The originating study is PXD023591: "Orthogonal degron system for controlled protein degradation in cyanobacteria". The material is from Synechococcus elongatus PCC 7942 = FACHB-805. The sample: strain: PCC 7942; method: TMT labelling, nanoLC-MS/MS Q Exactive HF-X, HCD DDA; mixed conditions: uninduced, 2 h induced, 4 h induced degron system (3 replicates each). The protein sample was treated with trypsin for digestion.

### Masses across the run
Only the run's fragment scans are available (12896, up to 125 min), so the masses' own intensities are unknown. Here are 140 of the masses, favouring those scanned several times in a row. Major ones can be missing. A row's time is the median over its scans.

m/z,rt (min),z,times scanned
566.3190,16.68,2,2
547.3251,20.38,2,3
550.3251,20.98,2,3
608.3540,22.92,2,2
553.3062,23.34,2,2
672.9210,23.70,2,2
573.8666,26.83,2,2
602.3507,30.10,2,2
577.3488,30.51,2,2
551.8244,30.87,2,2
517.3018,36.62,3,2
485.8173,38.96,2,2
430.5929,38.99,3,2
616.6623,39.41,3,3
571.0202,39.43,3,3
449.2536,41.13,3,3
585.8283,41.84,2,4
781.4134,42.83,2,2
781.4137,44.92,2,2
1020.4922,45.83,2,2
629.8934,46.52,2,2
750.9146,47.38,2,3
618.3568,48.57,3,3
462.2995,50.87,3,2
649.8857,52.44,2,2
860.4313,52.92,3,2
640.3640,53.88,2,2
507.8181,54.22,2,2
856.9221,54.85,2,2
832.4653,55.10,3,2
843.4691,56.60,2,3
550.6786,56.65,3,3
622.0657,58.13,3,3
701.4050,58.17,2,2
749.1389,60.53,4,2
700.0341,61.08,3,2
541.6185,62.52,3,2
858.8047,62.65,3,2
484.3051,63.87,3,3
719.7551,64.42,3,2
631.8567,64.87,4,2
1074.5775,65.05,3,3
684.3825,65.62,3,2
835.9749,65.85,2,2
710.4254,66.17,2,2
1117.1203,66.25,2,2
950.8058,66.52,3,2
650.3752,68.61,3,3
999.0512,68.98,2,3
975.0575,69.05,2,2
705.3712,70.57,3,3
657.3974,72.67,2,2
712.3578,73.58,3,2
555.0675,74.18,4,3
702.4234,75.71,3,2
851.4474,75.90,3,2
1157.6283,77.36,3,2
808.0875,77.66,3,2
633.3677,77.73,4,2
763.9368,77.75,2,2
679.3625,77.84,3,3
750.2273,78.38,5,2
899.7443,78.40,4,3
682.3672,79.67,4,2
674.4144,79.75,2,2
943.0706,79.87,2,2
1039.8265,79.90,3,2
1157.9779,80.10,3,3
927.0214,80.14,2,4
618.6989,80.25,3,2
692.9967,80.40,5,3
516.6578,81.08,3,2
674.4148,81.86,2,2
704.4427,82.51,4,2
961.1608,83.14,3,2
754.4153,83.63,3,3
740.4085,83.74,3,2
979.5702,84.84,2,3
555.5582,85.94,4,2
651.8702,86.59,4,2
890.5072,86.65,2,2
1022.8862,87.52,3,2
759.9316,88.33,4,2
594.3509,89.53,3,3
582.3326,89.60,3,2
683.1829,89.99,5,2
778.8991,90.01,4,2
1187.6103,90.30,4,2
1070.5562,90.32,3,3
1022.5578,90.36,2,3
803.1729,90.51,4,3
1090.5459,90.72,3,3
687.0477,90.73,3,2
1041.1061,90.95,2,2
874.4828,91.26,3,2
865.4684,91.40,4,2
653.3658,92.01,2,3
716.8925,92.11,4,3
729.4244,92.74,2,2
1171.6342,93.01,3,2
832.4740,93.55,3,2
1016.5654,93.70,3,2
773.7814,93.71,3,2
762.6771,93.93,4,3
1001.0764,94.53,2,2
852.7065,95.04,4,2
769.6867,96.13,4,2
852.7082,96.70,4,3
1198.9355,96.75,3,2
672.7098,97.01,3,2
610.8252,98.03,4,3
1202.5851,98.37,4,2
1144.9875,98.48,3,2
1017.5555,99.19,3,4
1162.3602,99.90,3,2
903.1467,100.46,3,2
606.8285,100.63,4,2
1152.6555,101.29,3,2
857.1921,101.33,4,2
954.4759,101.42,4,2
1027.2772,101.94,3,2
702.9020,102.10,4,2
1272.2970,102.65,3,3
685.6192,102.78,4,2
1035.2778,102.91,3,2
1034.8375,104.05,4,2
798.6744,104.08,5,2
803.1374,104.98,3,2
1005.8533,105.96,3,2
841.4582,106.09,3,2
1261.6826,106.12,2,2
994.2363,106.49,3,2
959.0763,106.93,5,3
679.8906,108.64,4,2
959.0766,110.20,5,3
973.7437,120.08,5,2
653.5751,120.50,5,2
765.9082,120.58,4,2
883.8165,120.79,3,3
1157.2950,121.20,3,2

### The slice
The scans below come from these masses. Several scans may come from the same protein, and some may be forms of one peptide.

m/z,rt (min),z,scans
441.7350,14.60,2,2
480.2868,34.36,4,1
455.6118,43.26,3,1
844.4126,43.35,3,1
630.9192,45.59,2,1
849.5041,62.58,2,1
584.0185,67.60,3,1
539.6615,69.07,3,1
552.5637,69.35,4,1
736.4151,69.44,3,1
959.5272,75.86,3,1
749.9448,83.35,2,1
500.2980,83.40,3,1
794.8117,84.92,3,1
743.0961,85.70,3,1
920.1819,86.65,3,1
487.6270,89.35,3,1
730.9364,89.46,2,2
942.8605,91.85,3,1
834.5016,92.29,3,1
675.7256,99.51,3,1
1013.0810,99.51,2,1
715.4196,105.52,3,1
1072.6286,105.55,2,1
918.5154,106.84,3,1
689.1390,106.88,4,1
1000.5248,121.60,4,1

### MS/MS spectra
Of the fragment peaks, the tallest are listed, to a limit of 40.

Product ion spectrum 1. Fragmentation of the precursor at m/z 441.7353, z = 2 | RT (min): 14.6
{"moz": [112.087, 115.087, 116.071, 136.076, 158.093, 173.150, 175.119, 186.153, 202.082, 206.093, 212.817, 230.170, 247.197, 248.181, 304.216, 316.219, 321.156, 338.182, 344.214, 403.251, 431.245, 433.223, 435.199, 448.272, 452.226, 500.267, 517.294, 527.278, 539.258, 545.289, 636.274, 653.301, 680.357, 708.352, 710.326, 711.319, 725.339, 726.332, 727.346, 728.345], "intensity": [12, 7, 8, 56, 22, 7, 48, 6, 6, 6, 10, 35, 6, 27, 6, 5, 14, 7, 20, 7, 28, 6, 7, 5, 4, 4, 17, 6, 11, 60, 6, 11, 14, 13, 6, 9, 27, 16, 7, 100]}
Best candidate: [TMT6plex]-GGSGGYR
Est. probability: 0.80
Competing matches: something unlisted, probability 0.20
From: RNA methyltransferase TrmH, group 3 (Synpcc7942_2119, Q31LC0), if the peptide is right
Identified fragments: 175.12 [y1], 338.18 [y2], 452.23 [y4], 539.26 [y5], 344.21 [b2], 431.25 [b3], 545.29 [b5], 708.35 [b6], 158.09 [y1-NH3], 321.16 [y2-NH3], 435.20 [y4-NH3], 527.28 [b5-H2O], 316.22 [a2], 403.25 [a3], 517.29 [a5], 680.36 [a6], 433.22 [precursor-NH3++], 202.08 [internal-GSG], 112.09 [immonium R-NH3], 136.08 [immonium Y], 230.17 [whole tag]

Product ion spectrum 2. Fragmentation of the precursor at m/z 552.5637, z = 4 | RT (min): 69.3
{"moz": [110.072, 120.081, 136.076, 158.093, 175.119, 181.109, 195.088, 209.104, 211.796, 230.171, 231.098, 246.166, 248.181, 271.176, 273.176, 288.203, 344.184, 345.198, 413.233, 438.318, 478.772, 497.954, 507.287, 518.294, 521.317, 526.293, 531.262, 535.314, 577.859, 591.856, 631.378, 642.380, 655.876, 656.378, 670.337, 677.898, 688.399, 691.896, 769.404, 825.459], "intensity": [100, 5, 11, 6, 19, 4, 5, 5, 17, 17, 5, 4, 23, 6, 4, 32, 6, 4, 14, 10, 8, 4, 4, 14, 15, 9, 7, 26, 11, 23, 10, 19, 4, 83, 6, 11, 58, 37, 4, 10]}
Best candidate: [TMT6plex]-DADRVIGLLEAHGITEIR
Est. probability: 0.99
From: Septum site-determining protein MinD (Synpcc7942_0896, Q31PU3)
Identified fragments: 175.12 [y1], 288.20 [y2], 518.29 [y4], 631.38 [y5], 688.40 [y6], 825.46 [y7], 413.23 [y7++], 345.20 [b1], 531.26 [b3], 344.18 [b4++], 478.77 [b7++], 535.31 [b8++], 591.86 [b9++], 656.38 [b10++], 691.90 [b11++], 507.29 [b12+++], 526.29 [b13+++], 158.09 [y1-NH3], 271.18 [y2-NH3], 670.34 [b4-NH3], 769.40 [b5-NH3], 181.11 [internal-AH-CO], 195.09 [internal-HG], 209.10 [internal-AH], 231.10 [internal-TE], 110.07 [immonium H], 230.17 [whole tag]

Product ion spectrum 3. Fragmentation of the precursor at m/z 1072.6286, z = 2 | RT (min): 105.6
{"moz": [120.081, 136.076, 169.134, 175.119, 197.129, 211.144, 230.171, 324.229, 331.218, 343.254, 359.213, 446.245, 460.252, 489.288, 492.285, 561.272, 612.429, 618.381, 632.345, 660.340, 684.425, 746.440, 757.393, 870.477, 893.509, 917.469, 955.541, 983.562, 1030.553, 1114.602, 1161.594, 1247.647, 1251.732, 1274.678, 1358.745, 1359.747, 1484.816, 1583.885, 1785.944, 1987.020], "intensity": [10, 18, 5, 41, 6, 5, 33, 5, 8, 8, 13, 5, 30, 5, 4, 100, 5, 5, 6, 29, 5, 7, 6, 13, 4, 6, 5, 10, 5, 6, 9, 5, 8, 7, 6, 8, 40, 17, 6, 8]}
Best candidate: [TMT6plex]-LFQQFPALPELELTLR
Est. probability: 0.90
From: 7,8-dihydroneopterin aldolase (Synpcc7942_0040, Q31S97)
Identified fragments: 175.12 [y1], 1251.73 [y11], 343.25 [b1], 618.38 [b3], 746.44 [b4], 893.51 [b5], 120.08 [immonium F], 230.17 [whole tag]
Apparently also in the isolation window: [TMT6plex]-ESDVPIIMLTALGDVADR (2+, m/z 1072.58): 446.25 [b2], 460.25 [y4], 561.27 [b3], 660.34 [b4], 757.39 [b5], 870.48 [b6], 917.47 [y9], 983.56 [b7], 1030.55 [y10], 1114.60 [b8], 1161.59 [y11], 1274.68 [y12], 1484.82 [y14], 1583.89 [y15], 1785.94 [y17]

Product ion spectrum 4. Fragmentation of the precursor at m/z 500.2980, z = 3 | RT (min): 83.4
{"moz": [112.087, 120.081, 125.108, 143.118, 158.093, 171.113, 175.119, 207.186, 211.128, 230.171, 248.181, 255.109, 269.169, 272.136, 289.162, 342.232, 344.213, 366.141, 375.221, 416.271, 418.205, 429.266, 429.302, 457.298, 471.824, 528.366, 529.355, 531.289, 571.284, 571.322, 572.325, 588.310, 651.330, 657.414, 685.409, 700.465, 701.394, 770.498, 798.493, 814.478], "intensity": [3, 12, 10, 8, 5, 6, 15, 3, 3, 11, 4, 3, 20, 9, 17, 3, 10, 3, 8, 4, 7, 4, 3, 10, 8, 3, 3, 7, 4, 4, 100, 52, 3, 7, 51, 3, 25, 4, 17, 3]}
Best candidate: [TMT6plex]-NLDLLLGLENR
Est. probability: 0.99
From: Septum site-determining protein MinD (Synpcc7942_0896, Q31PU3)
Identified fragments: 175.12 [y1], 289.16 [y2], 418.21 [y3], 531.29 [y4], 588.31 [y5], 701.39 [y6], 814.48 [y7], 344.21 [b1], 457.30 [b2], 572.33 [b3], 685.41 [b4], 798.49 [b5], 158.09 [y1-NH3], 272.14 [y2-NH3], 571.28 [y5-NH3], 429.30 [a2], 657.41 [a4], 770.50 [a5], 143.12 [internal-LG-CO], 171.11 [internal-LG], 112.09 [immonium R-NH3], 230.17 [whole tag]

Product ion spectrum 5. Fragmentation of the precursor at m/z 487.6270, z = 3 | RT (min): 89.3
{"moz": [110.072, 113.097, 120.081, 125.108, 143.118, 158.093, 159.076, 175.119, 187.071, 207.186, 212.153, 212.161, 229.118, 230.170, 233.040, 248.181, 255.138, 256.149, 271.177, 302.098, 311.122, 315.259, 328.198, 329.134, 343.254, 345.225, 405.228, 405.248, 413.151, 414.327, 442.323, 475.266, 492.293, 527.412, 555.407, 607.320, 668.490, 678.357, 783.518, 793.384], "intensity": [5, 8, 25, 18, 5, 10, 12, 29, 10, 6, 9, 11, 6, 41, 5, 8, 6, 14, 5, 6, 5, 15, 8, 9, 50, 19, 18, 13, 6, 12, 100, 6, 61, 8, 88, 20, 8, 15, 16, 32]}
Best candidate: [TMT6plex]-LVLIDADFGLR
Est. probability: 0.99
From: Septum site-determining protein MinD (Synpcc7942_0896, Q31PU3)
Identified fragments: 175.12 [y1], 345.23 [y3], 492.29 [y4], 607.32 [y5], 678.36 [y6], 793.38 [y7], 343.25 [b1], 442.32 [b2], 555.41 [b3], 668.49 [b4], 783.52 [b5], 158.09 [y1-NH3], 271.18 [y2-NH3], 328.20 [y3-NH3], 475.27 [y4-NH3], 315.26 [a1], 414.33 [a2], 527.41 [a3], 159.08 [internal-DA-CO], 187.07 [internal-DA], 229.12 [internal-ID], 302.10 [internal-DAD], 120.08 [immonium F], 230.17 [whole tag]

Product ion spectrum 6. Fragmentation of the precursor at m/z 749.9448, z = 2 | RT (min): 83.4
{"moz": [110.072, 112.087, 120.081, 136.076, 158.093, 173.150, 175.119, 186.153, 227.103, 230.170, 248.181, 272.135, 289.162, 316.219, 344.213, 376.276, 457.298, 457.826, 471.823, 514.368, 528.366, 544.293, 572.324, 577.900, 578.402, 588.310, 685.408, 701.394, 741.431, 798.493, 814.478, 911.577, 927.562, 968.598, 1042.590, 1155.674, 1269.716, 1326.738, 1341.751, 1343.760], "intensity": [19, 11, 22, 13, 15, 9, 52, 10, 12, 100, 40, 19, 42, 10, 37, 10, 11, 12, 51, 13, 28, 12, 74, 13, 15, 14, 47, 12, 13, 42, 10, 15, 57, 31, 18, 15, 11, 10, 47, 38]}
The same neutral mass as scan 4, in a different charge state and at about the same time. Recurring here: scan 4's b3, b4, b5, y1, y2, y5, y6 and y7.
Best candidate: [TMT6plex]-NLDLLLGLENR
Est. probability: 0.99
From: Septum site-determining protein MinD (Synpcc7942_0896, Q31PU3)
Identified fragments: 175.12 [y1], 289.16 [y2], 588.31 [y5], 701.39 [y6], 814.48 [y7], 927.56 [y8], 1042.59 [y9], 1155.67 [y10], 344.21 [b1], 457.30 [b2], 572.32 [b3], 685.41 [b4], 798.49 [b5], 911.58 [b6], 968.60 [b7], 158.09 [y1-NH3], 272.14 [y2-NH3], 316.22 [a1], 741.43 [precursor-NH3++], 112.09 [immonium R-NH3], 230.17 [whole tag]

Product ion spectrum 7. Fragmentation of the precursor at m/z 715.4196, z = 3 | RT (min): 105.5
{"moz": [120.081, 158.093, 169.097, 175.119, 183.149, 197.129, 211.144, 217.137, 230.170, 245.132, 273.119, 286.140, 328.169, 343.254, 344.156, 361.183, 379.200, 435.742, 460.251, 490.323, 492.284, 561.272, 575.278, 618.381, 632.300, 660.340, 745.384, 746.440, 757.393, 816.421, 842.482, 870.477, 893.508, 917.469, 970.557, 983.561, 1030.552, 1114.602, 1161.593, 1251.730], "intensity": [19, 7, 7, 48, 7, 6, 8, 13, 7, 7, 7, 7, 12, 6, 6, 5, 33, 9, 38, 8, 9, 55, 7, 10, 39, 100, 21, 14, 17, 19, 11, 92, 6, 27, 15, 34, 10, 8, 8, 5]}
Same neutral mass as scan 3, in a different charge state and at about the same time. Recurring here: that scan's b1, b3, b4, b5, y1 and y11.
Best candidate: [TMT6plex]-LFQQFPALPELELTLR
Est. probability: 0.90
From: 7,8-dihydroneopterin aldolase (Synpcc7942_0040, Q31S97)
Identified fragments: 175.12 [y1], 970.56 [y8], 1251.73 [y11], 343.25 [b1], 490.32 [b2], 618.38 [b3], 746.44 [b4], 893.51 [b5], 158.09 [y1-NH3], 120.08 [immonium F], 230.17 [whole tag]

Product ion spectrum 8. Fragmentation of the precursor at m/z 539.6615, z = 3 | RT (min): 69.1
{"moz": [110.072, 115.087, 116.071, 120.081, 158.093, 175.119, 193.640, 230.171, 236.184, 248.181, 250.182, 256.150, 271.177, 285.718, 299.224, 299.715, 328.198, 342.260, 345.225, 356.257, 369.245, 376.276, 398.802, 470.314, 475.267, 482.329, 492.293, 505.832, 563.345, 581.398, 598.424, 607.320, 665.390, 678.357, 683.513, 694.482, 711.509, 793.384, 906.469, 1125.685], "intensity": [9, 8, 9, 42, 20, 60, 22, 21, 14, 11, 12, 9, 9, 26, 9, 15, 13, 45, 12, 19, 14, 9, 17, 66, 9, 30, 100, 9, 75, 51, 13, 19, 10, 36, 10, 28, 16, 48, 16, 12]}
Compared with scan 5, the neutral mass is about 156.10 Da heavier. The peaks in common include scan 5's y1, y3, y4, y5, y6 and y7. Moved by the same mass: that scan's b2 to 598.42 (b3 here), b3 to 711.51 (b4 here).
Best candidate: [TMT6plex]-RLVLIDADFGLR
Est. probability: 0.99
From: Septum site-determining protein MinD (Synpcc7942_0896, Q31PU3)
Identified fragments: 175.12 [y1], 345.23 [y3], 492.29 [y4], 607.32 [y5], 678.36 [y6], 793.38 [y7], 906.47 [y8], 193.64 [b1++], 250.18 [b2++], 598.42 [b3], 299.72 [b3++], 711.51 [b4], 356.26 [b4++], 470.31 [b6++], 505.83 [b7++], 1125.69 [b8], 563.35 [b8++], 665.39 [b10++], 158.09 [y1-NH3], 271.18 [y2-NH3], 328.20 [y3-NH3], 475.27 [y4-NH3], 482.33 [b2-NH3], 581.40 [b3-NH3], 694.48 [b4-NH3], 683.51 [a4], 120.08 [immonium F], 230.17 [whole tag]

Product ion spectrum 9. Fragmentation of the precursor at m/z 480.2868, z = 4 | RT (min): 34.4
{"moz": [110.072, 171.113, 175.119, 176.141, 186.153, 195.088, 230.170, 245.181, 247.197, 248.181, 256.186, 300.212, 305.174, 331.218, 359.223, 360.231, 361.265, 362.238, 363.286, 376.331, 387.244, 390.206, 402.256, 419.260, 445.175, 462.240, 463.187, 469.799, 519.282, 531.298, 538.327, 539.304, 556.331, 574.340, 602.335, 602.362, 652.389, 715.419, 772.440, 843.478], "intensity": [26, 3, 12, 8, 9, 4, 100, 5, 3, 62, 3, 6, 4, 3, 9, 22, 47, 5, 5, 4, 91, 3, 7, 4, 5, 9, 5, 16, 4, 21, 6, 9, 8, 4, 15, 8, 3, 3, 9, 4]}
Best candidate: [TMT6plex]-TAEALGAHGLVIPQRR
Est. probability: 0.99
From: RNA methyltransferase TrmH, group 3 (Synpcc7942_2119, Q31LC0)
Identified fragments: 175.12 [y1], 556.33 [y4], 469.80 [y8++], 538.33 [y9++], 359.22 [y9+++], 602.36 [y11++], 331.22 [b1], 402.26 [b2], 531.30 [b3], 602.34 [b4], 715.42 [b5], 772.44 [b6], 843.48 [b7], 519.28 [b9++], 539.30 [y4-NH3], 652.39 [y5-NH3], 574.34 [a4], 110.07 [immonium H], 230.17 [whole tag]

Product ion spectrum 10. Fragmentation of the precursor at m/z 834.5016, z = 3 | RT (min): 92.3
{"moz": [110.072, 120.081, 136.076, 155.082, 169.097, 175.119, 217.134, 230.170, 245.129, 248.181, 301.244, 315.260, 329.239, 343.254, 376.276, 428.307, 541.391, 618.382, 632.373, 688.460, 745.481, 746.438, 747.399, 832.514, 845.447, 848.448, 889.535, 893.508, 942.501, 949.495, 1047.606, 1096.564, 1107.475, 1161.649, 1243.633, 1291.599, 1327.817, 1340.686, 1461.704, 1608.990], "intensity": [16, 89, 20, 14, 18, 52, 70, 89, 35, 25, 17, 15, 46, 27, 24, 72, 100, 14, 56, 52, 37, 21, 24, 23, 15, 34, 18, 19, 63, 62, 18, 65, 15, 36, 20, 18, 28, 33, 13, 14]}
Relative to scan 3, this peptide measures about 357.24 Da heavier. Recurring here: scan 3's b1, b3, b4 and b5. Moved by the same mass: scan 3's y11 to 1608.99 (y12 here).
Best candidate: [TMT6plex]-LFQQFPALPELELTLRK[TMT6plex]
Est. probability: 0.90
From: 7,8-dihydroneopterin aldolase (Synpcc7942_0040, Q31S97)
Identified fragments: 376.28 [y1], 1327.82 [y9], 1608.99 [y12], 343.25 [b1], 618.38 [b3], 746.44 [b4], 893.51 [b5], 315.26 [a1], 120.08 [immonium F], 230.17 [whole tag]
Apparently also in the isolation window: [TMT6plex]-VVIFGSGTGNPFFTTDTTAALR (3+, m/z 834.45): 175.12 [y1], 428.31 [b2], 541.39 [b3], 632.37 [y6], 688.46 [b4], 745.48 [b5], 747.40 [y7], 832.51 [b6], 848.45 [y8], 889.54 [b7], 949.50 [y9], 1047.61 [b9], 1096.56 [y10], 1161.65 [b10], 1243.63 [y11], 1340.69 [y12]

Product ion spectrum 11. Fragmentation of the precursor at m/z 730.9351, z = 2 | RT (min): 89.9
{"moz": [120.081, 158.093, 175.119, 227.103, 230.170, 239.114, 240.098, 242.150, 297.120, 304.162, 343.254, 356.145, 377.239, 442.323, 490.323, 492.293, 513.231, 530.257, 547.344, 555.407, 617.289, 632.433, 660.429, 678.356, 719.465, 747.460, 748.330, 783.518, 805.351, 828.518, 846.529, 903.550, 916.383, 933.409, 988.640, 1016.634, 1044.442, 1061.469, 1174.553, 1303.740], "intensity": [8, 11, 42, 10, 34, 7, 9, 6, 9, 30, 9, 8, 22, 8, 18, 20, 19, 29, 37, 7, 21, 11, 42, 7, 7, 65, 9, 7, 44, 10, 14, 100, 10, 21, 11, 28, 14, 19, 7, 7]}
The same neutral mass as scan 5, at another charge. Shared peaks include scan 5's b1, b2, b3, b5, y1, y4 and y6.
Best candidate: [TMT6plex]-LVLIDADFGLR
Est. probability: 0.99
From: Septum site-determining protein MinD (Synpcc7942_0896, Q31PU3)
Identified fragments: 175.12 [y1], 492.29 [y4], 304.16 [y5++], 678.36 [y6], 343.25 [b1], 442.32 [b2], 555.41 [b3], 783.52 [b5], 158.09 [y1-NH3], 120.08 [immonium F], 230.17 [whole tag]
Apparently also in the isolation window: [TMT6plex]-FLGLSVGLIQQGMSPEER (3+, m/z 730.73): 490.32 [b2], 530.26 [y4], 547.34 [b3], 617.29 [y5], 660.43 [b4], 747.46 [b5], 748.33 [y6], 805.35 [y7], 846.53 [b6], 903.55 [b7], 933.41 [y8], 1016.63 [b8], 1061.47 [y9], 1174.55 [y10]

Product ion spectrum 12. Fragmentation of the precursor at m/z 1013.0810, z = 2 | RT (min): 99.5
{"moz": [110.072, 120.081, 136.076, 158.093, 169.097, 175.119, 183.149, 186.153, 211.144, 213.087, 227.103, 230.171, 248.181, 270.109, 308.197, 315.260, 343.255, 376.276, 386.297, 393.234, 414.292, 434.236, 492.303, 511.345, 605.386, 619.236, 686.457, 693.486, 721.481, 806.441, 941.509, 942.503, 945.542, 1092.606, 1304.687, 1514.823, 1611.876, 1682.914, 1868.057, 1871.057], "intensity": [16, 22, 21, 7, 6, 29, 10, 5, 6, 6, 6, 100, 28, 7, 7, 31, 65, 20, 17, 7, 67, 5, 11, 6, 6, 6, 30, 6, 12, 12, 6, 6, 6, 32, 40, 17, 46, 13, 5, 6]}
Best candidate: [TMT6plex]-LAPPIPDFSGDVSLVLR
Est. probability: 0.99
From: 7,8-dihydroneopterin aldolase (Synpcc7942_0040, Q31S97)
Identified fragments: 175.12 [y1], 686.46 [y6], 945.54 [y9], 1092.61 [y10], 1304.69 [y12], 1514.82 [y14], 1611.88 [y15], 806.44 [y15++], 1682.91 [y16], 343.26 [b1], 414.29 [b2], 511.35 [b3], 721.48 [b5], 158.09 [y1-NH3], 315.26 [a1], 386.30 [a2], 693.49 [a5], 169.10 [internal-AP], 183.15 [internal-PI-CO], 211.14 [internal-PI], 213.09 [internal-PD], 308.20 [internal-PPI], 619.24 [internal-PDFSGD], 120.08 [immonium F], 230.17 [whole tag]

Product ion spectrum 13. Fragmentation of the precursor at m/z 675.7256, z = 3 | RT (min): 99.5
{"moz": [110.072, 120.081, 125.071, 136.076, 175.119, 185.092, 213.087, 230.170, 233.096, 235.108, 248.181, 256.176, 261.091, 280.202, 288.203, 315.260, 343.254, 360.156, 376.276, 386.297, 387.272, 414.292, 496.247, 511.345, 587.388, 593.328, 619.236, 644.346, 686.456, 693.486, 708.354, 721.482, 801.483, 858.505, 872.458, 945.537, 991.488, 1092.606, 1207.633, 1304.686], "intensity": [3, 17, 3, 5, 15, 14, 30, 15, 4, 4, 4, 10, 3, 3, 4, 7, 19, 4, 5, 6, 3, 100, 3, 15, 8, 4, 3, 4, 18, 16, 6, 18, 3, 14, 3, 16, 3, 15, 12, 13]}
Same neutral mass as scan 12, at another charge and at about the same time. Shared peaks include that scan's b2, b3, b5, y1, y6, y9, y10 and y12.
Best candidate: [TMT6plex]-LAPPIPDFSGDVSLVLR
Est. probability: 0.99
From: 7,8-dihydroneopterin aldolase (Synpcc7942_0040, Q31S97)
Identified fragments: 175.12 [y1], 288.20 [y2], 387.27 [y3], 587.39 [y5], 686.46 [y6], 801.48 [y7], 858.51 [y8], 945.54 [y9], 1092.61 [y10], 1207.63 [y11], 1304.69 [y12], 343.25 [b1], 414.29 [b2], 511.35 [b3], 721.48 [b5], 315.26 [a1], 386.30 [a2], 693.49 [a5], 185.09 [internal-PD-CO], 213.09 [internal-PD], 235.11 [internal-FS], 360.16 [internal-PDF], 619.24 [internal-PDFSGD], 120.08 [immonium F], 230.17 [whole tag]

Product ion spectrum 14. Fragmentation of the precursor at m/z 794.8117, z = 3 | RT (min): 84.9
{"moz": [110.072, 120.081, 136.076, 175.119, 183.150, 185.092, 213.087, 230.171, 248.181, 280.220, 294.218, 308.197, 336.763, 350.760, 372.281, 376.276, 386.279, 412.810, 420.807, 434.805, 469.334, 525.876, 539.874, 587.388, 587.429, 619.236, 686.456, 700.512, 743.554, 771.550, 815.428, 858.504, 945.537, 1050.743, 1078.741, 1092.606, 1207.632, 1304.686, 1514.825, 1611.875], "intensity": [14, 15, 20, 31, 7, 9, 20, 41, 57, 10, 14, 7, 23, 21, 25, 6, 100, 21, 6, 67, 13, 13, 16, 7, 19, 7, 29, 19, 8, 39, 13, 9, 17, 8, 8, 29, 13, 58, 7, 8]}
Compared with scan 13, this peptide measures about 357.26 Da heavier. The peaks in common include scan 13's y1, y5, y6, y8, y9, y10, y11 and y12. Moved by the same mass: scan 13's b1 to 700.51 (b2 here), b2 to 771.55 (b3 here), b5 to 1078.74 (b6 here).
Best candidate: [TMT6plex]-K[TMT6plex]LAPPIPDFSGDVSLVLR
Est. probability: 0.99
From: 7,8-dihydroneopterin aldolase (Synpcc7942_0040, Q31S97)
Identified fragments: 175.12 [y1], 587.39 [y5], 686.46 [y6], 858.50 [y8], 945.54 [y9], 1092.61 [y10], 1207.63 [y11], 1304.69 [y12], 1514.83 [y14], 1611.88 [y15], 587.43 [b1], 294.22 [b1++], 700.51 [b2], 350.76 [b2++], 771.55 [b3], 386.28 [b3++], 434.81 [b4++], 1078.74 [b6], 539.87 [b6++], 743.55 [a3], 1050.74 [a6], 185.09 [internal-PD-CO], 213.09 [internal-PD], 308.20 [internal-PPI], 619.24 [internal-PDFSGD], 120.08 [immonium F], 230.17 [whole tag]

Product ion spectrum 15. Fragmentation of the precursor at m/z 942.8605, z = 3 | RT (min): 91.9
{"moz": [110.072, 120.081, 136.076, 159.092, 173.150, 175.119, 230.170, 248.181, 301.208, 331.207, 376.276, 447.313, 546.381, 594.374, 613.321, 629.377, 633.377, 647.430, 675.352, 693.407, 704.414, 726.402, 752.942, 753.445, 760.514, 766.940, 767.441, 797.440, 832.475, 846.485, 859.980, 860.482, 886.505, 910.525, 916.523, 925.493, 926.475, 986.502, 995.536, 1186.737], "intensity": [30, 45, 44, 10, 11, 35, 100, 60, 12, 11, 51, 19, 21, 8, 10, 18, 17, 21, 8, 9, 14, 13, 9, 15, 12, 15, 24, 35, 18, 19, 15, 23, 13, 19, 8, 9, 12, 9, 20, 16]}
Best candidate: [TMT6plex]-ALEELK[TMT6plex]DAGFWIYGAAGEAK[TMT6plex]
Est. probability: 0.99
From: RNA methyltransferase TrmH, group 3 (Synpcc7942_2119, Q31LC0)
Identified fragments: 376.28 [y1], 447.31 [y2], 633.38 [y4], 704.41 [y5], 832.48 [y7], 995.54 [y8], 301.21 [b1], 629.38 [b7++], 693.41 [b9++], 766.94 [b10++], 859.98 [b11++], 916.52 [b12++], 120.08 [immonium F], 136.08 [immonium Y], 159.09 [immonium W], 230.17 [whole tag], 767.44 [b10++ 13C], 860.48 [b11++ 13C]

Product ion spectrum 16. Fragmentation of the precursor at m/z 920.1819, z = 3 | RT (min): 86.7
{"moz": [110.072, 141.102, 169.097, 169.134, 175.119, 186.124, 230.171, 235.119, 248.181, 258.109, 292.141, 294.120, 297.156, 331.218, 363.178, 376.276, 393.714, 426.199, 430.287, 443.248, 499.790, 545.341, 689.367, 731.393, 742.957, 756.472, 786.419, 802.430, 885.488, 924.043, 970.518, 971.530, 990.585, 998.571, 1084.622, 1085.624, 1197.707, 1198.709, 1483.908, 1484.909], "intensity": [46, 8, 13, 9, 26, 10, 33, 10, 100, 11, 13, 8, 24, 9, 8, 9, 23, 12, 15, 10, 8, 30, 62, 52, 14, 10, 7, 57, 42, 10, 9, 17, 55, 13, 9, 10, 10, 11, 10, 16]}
Best candidate: [TMT6plex]-AATTDPVIVVADGITDPHNLGAIIR
Est. probability: 0.90
From: RNA methyltransferase TrmH, group 3 (Synpcc7942_2119, Q31LC0)
Identified fragments: 175.12 [y1], 756.47 [y7], 990.59 [y9], 689.37 [b5], 786.42 [b6], 885.49 [b7], 998.57 [b8], 110.07 [immonium H], 230.17 [whole tag]

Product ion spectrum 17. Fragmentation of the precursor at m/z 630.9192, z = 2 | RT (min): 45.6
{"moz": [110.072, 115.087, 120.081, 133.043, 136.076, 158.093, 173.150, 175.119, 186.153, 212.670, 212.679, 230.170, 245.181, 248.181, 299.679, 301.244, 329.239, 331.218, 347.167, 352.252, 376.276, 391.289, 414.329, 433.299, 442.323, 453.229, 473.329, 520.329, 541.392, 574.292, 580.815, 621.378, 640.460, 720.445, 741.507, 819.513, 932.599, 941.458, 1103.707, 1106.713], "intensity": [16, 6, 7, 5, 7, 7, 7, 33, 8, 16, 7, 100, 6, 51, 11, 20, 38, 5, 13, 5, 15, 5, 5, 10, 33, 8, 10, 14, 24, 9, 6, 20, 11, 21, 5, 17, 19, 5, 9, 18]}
Best candidate: [TMT6plex]-VIVVTSGK[TMT6plex]
Est. probability: 0.99
From: Septum site-determining protein MinD (Synpcc7942_0896, Q31PU3)
Identified fragments: 376.28 [y1], 433.30 [y2], 520.33 [y3], 621.38 [y4], 720.45 [y5], 819.51 [y6], 932.60 [y7], 329.24 [b1], 442.32 [b2], 541.39 [b3], 640.46 [b4], 741.51 [b5], 301.24 [a1], 414.33 [a2], 230.17 [whole tag]

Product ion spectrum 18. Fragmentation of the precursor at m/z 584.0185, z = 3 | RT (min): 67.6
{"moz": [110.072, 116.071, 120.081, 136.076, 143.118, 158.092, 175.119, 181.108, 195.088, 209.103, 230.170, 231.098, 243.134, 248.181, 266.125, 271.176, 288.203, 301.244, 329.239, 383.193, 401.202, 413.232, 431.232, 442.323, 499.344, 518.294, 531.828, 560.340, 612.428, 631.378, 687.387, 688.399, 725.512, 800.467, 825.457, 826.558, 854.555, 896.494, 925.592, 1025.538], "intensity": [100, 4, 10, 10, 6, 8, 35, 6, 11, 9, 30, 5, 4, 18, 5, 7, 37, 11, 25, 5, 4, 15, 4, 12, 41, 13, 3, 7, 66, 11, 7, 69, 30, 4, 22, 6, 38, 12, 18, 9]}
Relative to scan 2, the neutral mass is about 457.19 Da lighter. The peaks in common include that scan's y1, y2, y4, y5, y6, y7 and y7++.
Best candidate: [TMT6plex]-VIGLLEAHGITEIR
Est. probability: 0.99
From: Septum site-determining protein MinD (Synpcc7942_0896, Q31PU3)
Identified fragments: 175.12 [y1], 288.20 [y2], 518.29 [y4], 631.38 [y5], 688.40 [y6], 825.46 [y7], 413.23 [y7++], 896.49 [y8], 1025.54 [y9], 329.24 [b1], 442.32 [b2], 499.34 [b3], 612.43 [b4], 725.51 [b5], 854.56 [b6], 925.59 [b7], 531.83 [b8++], 560.34 [b9++], 158.09 [y1-NH3], 271.18 [y2-NH3], 301.24 [a1], 826.56 [a6], 181.11 [internal-AH-CO], 195.09 [internal-HG], 209.10 [internal-AH], 231.10 [internal-TE], 243.13 [internal-LE], 266.13 [internal-AHG], 401.20 [internal-GITE], 110.07 [immonium H], 230.17 [whole tag]

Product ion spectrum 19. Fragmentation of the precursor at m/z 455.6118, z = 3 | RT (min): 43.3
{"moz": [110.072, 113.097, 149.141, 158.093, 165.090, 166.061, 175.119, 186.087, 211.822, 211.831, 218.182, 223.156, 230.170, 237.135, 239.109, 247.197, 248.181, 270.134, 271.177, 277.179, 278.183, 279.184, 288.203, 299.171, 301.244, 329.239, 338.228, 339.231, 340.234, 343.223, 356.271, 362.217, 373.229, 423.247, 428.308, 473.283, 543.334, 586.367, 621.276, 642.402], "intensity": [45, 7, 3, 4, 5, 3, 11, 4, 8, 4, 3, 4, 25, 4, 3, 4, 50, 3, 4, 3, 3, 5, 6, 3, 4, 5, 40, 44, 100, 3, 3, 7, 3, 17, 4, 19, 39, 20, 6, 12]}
Best candidate: [TMT6plex]-VVDVHIGQIR
Est. probability: 0.99
From: Two component transcriptional regulator, winged helix family (Synpcc7942_0556, Q31QT1)
Identified fragments: 175.12 [y1], 288.20 [y2], 473.28 [y4], 586.37 [y5], 362.22 [y6++], 329.24 [b1], 428.31 [b2], 543.33 [b3], 642.40 [b4], 158.09 [y1-NH3], 271.18 [y2-NH3], 301.24 [a1], 299.17 [internal-IGQ], 110.07 [immonium H], 230.17 [whole tag]

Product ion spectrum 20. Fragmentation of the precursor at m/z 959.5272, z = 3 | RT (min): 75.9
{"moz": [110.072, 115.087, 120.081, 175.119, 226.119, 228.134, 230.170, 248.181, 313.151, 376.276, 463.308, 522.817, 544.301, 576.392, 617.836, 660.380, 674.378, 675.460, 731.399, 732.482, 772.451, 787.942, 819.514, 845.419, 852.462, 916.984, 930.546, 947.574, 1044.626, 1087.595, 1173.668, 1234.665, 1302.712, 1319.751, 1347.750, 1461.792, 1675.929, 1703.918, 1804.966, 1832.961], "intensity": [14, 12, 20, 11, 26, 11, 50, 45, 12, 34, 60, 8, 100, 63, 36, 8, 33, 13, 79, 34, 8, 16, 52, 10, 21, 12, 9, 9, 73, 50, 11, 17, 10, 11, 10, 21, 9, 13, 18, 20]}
Best candidate: [TMT6plex]-RLSGESIDFLNLEEPQSGVLSK[TMT6plex]
Est. probability: 0.99
From: Septum site-determining protein MinD (Synpcc7942_0896, Q31PU3)
Identified fragments: 376.28 [y1], 463.31 [y2], 576.39 [y3], 675.46 [y4], 732.48 [y5], 819.51 [y6], 947.57 [y7], 1044.63 [y8], 522.82 [y8++], 1173.67 [y9], 1302.71 [y10], 772.45 [b5], 1087.60 [b8], 544.30 [b8++], 1234.67 [b9], 617.84 [b9++], 1347.75 [b10], 674.38 [b10++], 1461.79 [b11], 731.40 [b11++], 787.94 [b12++], 1703.92 [b13], 852.46 [b13++], 1832.96 [b14], 916.98 [b14++], 930.55 [y7-NH3], 1319.75 [a10], 1675.93 [a13], 1804.97 [a14], 226.12 [internal-PQ], 228.13 [internal-LN], 313.15 [internal-PQS], 120.08 [immonium F], 230.17 [whole tag]

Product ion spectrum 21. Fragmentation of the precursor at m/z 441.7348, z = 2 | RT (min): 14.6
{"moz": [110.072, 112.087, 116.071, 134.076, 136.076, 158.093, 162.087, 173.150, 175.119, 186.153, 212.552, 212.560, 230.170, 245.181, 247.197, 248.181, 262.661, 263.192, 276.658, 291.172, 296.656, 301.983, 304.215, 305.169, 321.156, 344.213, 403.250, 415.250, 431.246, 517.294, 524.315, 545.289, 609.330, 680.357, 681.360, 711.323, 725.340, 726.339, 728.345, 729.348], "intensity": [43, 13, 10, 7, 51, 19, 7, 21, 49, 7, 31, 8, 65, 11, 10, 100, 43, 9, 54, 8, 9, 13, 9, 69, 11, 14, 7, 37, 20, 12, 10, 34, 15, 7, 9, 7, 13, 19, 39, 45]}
Best candidate: [TMT6plex]-GGSGGYR
Est. probability: 0.99
From: RNA methyltransferase TrmH, group 3 (Synpcc7942_2119, Q31LC0)
Identified fragments: 175.12 [y1], 344.21 [b2], 431.25 [b3], 545.29 [b5], 158.09 [y1-NH3], 321.16 [y2-NH3], 403.25 [a3], 517.29 [a5], 112.09 [immonium R-NH3], 136.08 [immonium Y], 230.17 [whole tag]

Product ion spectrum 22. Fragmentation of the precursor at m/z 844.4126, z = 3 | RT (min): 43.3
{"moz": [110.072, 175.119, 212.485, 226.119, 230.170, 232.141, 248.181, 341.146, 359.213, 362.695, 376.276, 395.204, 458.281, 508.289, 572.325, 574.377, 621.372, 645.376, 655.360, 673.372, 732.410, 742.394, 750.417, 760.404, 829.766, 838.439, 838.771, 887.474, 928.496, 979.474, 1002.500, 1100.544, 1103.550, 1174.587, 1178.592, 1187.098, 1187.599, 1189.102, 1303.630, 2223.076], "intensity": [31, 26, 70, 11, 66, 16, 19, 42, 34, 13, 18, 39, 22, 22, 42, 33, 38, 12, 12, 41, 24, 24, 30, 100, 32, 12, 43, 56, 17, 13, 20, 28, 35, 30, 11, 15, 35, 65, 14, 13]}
Best candidate: [TMT6plex]-EVNTSPAGDQEATDHELIYGR
Est. probability: 0.99
From: RNA methyltransferase TrmH, group 3 (Synpcc7942_2119, Q31LC0)
Identified fragments: 175.12 [y1], 232.14 [y2], 395.20 [y3], 508.29 [y4], 621.37 [y5], 750.42 [y6], 887.47 [y7], 1002.50 [y8], 1103.55 [y9], 1174.59 [y10], 1303.63 [y11], 359.21 [b1], 458.28 [b2], 572.33 [b3], 673.37 [b4], 760.40 [b5], 928.50 [b7], 1100.54 [b9], 732.41 [y6-H2O], 655.36 [b4-H2O], 742.39 [b5-H2O], 645.38 [a4], 226.12 [internal-PAG], 341.15 [internal-PAGD], 110.07 [immonium H], 230.17 [whole tag]

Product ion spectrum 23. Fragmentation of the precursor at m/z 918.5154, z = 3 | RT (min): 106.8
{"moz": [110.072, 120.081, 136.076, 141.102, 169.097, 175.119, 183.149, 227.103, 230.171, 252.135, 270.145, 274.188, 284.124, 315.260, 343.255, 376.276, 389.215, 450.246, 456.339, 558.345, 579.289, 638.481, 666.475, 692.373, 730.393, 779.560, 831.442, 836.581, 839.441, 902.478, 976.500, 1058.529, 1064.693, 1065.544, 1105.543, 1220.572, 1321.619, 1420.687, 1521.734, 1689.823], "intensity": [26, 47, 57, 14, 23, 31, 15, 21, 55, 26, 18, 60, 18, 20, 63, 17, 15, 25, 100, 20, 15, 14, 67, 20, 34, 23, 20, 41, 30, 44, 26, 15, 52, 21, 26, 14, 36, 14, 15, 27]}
Best candidate: [TMT6plex]-LLPILGLDPATVTDEHFIEAFGR
Est. probability: 0.90
From: Protein nucleotidyltransferase YdiU (ydiU, Q8KPU0)
Identified fragments: 175.12 [y1], 450.25 [y4], 579.29 [y5], 692.37 [y6], 839.44 [y7], 976.50 [y8], 1105.54 [y9], 1220.57 [y10], 1321.62 [y11], 1420.69 [y12], 1521.73 [y13], 1689.82 [y15], 343.26 [b1], 456.34 [b2], 666.48 [b4], 779.56 [b5], 836.58 [b6], 1064.69 [b8], 315.26 [a1], 638.48 [a4], 141.10 [internal-PA-CO], 169.10 [internal-PA], 252.14 [internal-PAT-H2O], 270.15 [internal-PAT], 284.12 [internal-DPA], 110.07 [immonium H], 120.08 [immonium F], 230.17 [whole tag]
Apparently also in the isolation window: [TMT6plex]-ASGIGDTAYFGPEAEFFIFDDVR (3+, m/z 918.46): 274.19 [y2], 389.22 [y3], 558.35 [b4], 730.39 [b6], 831.44 [b7], 902.48 [b8], 1058.53 [y8], 1065.54 [b9]

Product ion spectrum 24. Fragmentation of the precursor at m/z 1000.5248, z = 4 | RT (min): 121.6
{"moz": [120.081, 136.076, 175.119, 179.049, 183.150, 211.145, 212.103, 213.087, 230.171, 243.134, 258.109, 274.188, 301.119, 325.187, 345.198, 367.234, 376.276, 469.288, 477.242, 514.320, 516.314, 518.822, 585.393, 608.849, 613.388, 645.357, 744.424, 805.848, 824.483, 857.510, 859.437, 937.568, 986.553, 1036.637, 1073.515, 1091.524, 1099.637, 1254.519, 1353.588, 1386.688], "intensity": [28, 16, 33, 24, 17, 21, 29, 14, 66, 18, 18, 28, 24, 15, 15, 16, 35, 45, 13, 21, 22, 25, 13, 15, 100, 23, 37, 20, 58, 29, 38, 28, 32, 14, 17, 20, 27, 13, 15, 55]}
Best candidate: [TMT6plex]-ANDM[Oxidation]M[Oxidation]SVEDVQEILAIPLVGIIPDDEQVIISTNR
Est. probability: 0.60
Competing matches: something unlisted, probability 0.40
From: Septum site-determining protein MinD (Synpcc7942_0896, Q31PU3), if the peptide is right
Identified fragments: 175.12 [y1], 477.24 [y4], 1386.69 [y12], 1254.52 [b9], 1353.59 [b10], 230.17 [whole tag]

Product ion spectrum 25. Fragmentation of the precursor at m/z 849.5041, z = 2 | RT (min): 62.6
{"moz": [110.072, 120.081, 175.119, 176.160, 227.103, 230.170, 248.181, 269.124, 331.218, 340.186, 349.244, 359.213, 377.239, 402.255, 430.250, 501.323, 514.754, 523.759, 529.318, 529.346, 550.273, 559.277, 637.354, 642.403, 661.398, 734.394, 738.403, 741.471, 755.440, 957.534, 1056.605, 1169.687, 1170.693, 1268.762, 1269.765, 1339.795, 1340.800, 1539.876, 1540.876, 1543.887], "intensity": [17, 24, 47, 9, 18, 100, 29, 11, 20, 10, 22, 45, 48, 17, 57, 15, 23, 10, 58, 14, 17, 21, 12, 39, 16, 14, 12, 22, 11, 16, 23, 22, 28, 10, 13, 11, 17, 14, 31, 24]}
Best candidate: [TMT6plex]-EAVIVTTPEIAAVR
Est. probability: 0.99
From: Septum site-determining protein MinD (Synpcc7942_0896, Q31PU3)
Identified fragments: 175.12 [y1], 529.35 [y5], 755.44 [y7], 957.53 [y9], 1056.61 [y10], 1169.69 [y11], 1268.76 [y12], 1339.80 [y13], 359.21 [b1], 430.25 [b2], 529.32 [b3], 642.40 [b4], 741.47 [b5], 661.40 [y13-H2O++], 331.22 [a1], 402.26 [a2], 501.32 [a3], 227.10 [internal-PE], 340.19 [internal-PEI], 230.17 [whole tag], 1170.69 [y11 13C], 1269.77 [y12 13C], 1340.80 [y13 13C]

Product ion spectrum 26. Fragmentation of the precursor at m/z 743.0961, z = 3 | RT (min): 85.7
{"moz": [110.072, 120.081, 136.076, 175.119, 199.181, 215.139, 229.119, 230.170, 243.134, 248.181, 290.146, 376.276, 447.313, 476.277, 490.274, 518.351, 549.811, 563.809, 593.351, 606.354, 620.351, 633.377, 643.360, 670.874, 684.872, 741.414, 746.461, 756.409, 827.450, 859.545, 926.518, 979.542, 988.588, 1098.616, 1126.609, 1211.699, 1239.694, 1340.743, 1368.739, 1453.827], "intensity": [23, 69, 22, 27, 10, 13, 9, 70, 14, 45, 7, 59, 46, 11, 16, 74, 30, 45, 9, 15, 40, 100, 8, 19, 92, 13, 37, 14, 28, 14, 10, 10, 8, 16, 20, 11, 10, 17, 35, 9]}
Best candidate: [TMT6plex]-LRYESTFLELIDAAK[TMT6plex]
Est. probability: 0.99
From: RNA methyltransferase TrmH, group 3 (Synpcc7942_2119, Q31LC0)
Identified fragments: 376.28 [y1], 447.31 [y2], 518.35 [y3], 633.38 [y4], 746.46 [y5], 859.55 [y6], 988.59 [y7], 979.54 [b6], 490.27 [b6++], 1126.61 [b7], 563.81 [b7++], 1239.69 [b8], 620.35 [b8++], 1368.74 [b9], 684.87 [b9++], 741.41 [b10++], 1098.62 [a7], 1211.70 [a8], 1340.74 [a9], 215.14 [internal-LE-CO], 229.12 [internal-ID], 243.13 [internal-LE], 120.08 [immonium F], 136.08 [immonium Y], 230.17 [whole tag]

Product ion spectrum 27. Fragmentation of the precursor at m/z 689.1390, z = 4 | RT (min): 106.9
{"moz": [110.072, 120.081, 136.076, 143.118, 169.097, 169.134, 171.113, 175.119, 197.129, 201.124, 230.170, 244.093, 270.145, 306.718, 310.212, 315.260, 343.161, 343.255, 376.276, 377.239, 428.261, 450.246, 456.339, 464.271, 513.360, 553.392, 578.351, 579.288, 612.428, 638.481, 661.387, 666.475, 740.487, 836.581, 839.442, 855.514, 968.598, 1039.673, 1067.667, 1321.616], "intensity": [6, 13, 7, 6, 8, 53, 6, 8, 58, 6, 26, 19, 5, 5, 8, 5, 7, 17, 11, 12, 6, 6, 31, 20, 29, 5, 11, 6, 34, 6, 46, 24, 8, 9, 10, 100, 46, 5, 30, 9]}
Same neutral mass as scan 23, in a different charge state and at about the same time. The peaks in common include scan 23's b2, b4, b6, y1, y4, y5, y7 and y11.
Best candidate: [TMT6plex]-LLPILGLDPATVTDEHFIEAFGR
Est. probability: 0.90
From: Protein nucleotidyltransferase YdiU (ydiU, Q8KPU0)
Identified fragments: 175.12 [y1], 450.25 [y4], 579.29 [y5], 839.44 [y7], 1321.62 [y11], 343.26 [b1], 456.34 [b2], 553.39 [b3], 666.48 [b4], 836.58 [b6], 315.26 [a1], 638.48 [a4], 270.15 [internal-PAT], 110.07 [immonium H], 120.08 [immonium F], 230.17 [whole tag]

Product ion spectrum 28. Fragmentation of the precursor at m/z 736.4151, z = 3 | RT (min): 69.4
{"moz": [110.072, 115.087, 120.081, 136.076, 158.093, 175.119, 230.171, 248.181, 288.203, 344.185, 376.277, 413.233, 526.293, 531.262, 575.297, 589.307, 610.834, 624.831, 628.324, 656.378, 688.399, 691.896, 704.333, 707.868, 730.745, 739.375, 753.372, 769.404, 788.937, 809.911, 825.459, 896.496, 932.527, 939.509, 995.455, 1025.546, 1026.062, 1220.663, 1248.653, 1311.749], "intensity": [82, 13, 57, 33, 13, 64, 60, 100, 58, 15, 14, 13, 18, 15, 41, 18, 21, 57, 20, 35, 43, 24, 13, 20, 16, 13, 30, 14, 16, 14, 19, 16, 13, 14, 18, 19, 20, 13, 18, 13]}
Same neutral mass as scan 2, at another charge and at about the same time. The peaks in common include scan 2's b4++, b10++, b11++, y1, y2, y6, y7 and y7++.
Best candidate: [TMT6plex]-DADRVIGLLEAHGITEIR
Est. probability: 0.99
From: Septum site-determining protein MinD (Synpcc7942_0896, Q31PU3)
Identified fragments: 175.12 [y1], 288.20 [y2], 688.40 [y6], 825.46 [y7], 413.23 [y7++], 896.50 [y8], 1025.55 [y9], 531.26 [b3], 344.19 [b4++], 1311.75 [b10], 656.38 [b10++], 691.90 [b11++], 788.94 [b13++], 158.09 [y1-NH3], 769.40 [b5-NH3], 939.51 [b7-NH3], 730.75 [precursor-NH3+++], 110.07 [immonium H], 230.17 [whole tag]
Apparently also in the isolation window: [TMT6plex]-RTYEQGQGVPC[Carbamidomethyl]LFAIYQDASGQAR (4+, m/z 736.87): 589.31 [y6], 704.33 [y7], 995.46 [y9], 1248.65 [b9]

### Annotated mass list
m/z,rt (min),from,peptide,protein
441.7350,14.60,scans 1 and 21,[TMT6plex]-GGSGGYR,"RNA methyltransferase TrmH, group 3 (Q31LC0)"
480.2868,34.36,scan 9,[TMT6plex]-TAEALGAHGLVIPQRR,"RNA methyltransferase TrmH, group 3 (Q31LC0)"
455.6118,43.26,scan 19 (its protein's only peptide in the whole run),[TMT6plex]-VVDVHIGQIR,"Two component transcriptional regulator, winged helix family (Q31QT1) (rests on one peptide)"
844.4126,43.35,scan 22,[TMT6plex]-EVNTSPAGDQEATDHELIYGR,"RNA methyltransferase TrmH, group 3 (Q31LC0)"
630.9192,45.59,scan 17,[TMT6plex]-VIVVTSGK[TMT6plex],Septum site-determining protein MinD (Q31PU3)
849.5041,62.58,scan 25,[TMT6plex]-EAVIVTTPEIAAVR,Septum site-determining protein MinD (Q31PU3)
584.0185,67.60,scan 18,[TMT6plex]-VIGLLEAHGITEIR,Septum site-determining protein MinD (Q31PU3)
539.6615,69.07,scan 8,[TMT6plex]-RLVLIDADFGLR,Septum site-determining protein MinD (Q31PU3)
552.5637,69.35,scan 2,[TMT6plex]-DADRVIGLLEAHGITEIR,Septum site-determining protein MinD (Q31PU3)
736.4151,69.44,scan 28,[TMT6plex]-DADRVIGLLEAHGITEIR,Septum site-determining protein MinD (Q31PU3)
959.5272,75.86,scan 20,[TMT6plex]-RLSGESIDFLNLEEPQSGVLSK[TMT6plex],Septum site-determining protein MinD (Q31PU3)
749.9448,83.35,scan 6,[TMT6plex]-NLDLLLGLENR,Septum site-determining protein MinD (Q31PU3)
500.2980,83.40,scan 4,[TMT6plex]-NLDLLLGLENR,Septum site-determining protein MinD (Q31PU3)
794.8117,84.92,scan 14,[TMT6plex]-K[TMT6plex]LAPPIPDFSGDVSLVLR,"7,8-dihydroneopterin aldolase (Q31S97)"
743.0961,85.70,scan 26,[TMT6plex]-LRYESTFLELIDAAK[TMT6plex],"RNA methyltransferase TrmH, group 3 (Q31LC0)"
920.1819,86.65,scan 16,[TMT6plex]-AATTDPVIVVADGITDPHNLGAIIR,"RNA methyltransferase TrmH, group 3 (Q31LC0)"
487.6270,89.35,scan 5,[TMT6plex]-LVLIDADFGLR,Septum site-determining protein MinD (Q31PU3)
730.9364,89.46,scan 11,[TMT6plex]-LVLIDADFGLR,Septum site-determining protein MinD (Q31PU3)
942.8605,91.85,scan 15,[TMT6plex]-ALEELK[TMT6plex]DAGFWIYGAAGEAK[TMT6plex],"RNA methyltransferase TrmH, group 3 (Q31LC0)"
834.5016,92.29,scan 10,[TMT6plex]-LFQQFPALPELELTLRK[TMT6plex],"7,8-dihydroneopterin aldolase (Q31S97)"
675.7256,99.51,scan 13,[TMT6plex]-LAPPIPDFSGDVSLVLR,"7,8-dihydroneopterin aldolase (Q31S97)"
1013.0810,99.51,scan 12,[TMT6plex]-LAPPIPDFSGDVSLVLR,"7,8-dihydroneopterin aldolase (Q31S97)"
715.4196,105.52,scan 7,[TMT6plex]-LFQQFPALPELELTLR,"7,8-dihydroneopterin aldolase (Q31S97)"
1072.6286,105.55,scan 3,[TMT6plex]-LFQQFPALPELELTLR,"7,8-dihydroneopterin aldolase (Q31S97)"
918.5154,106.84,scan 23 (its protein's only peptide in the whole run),[TMT6plex]-LLPILGLDPATVTDEHFIEAFGR,ydiU (rests on one peptide)
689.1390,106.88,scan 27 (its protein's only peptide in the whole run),[TMT6plex]-LLPILGLDPATVTDEHFIEAFGR,ydiU (rests on one peptide)
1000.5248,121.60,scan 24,[TMT6plex]-ANDM[Oxidation]M[Oxidation]SVEDVQEILAIPLVGIIPDDEQVIISTNR (uncertain),"Septum site-determining protein MinD (Q31PU3), if the peptide is right"

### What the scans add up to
- Scans 2, 4, 5, 6, 8, 11, 17, 18, 20, 25 and 28: 8 peptides of Septum site-determining protein MinD (Synpcc7942_0896, Q31PU3). These scans cover residues 4-11, 33-55, 137-168 and 237-258 of its 268 residues. Scan 24 may belong here too.
- Scans 3, 7, 10, 12, 13 and 14: 4 peptides of 7,8-dihydroneopterin aldolase (Synpcc7942_0040, Q31S97). These scans cover residues 83-116 of its 125 residues.
- Scans 9, 15, 16, 21, 22 and 26: 6 peptides of RNA methyltransferase TrmH, group 3 (Synpcc7942_2119, Q31LC0). These scans cover residues 53-59, 227-247, 269-283, 330-370 and 400-419 of its 519 residues. Scan 1 may belong here too.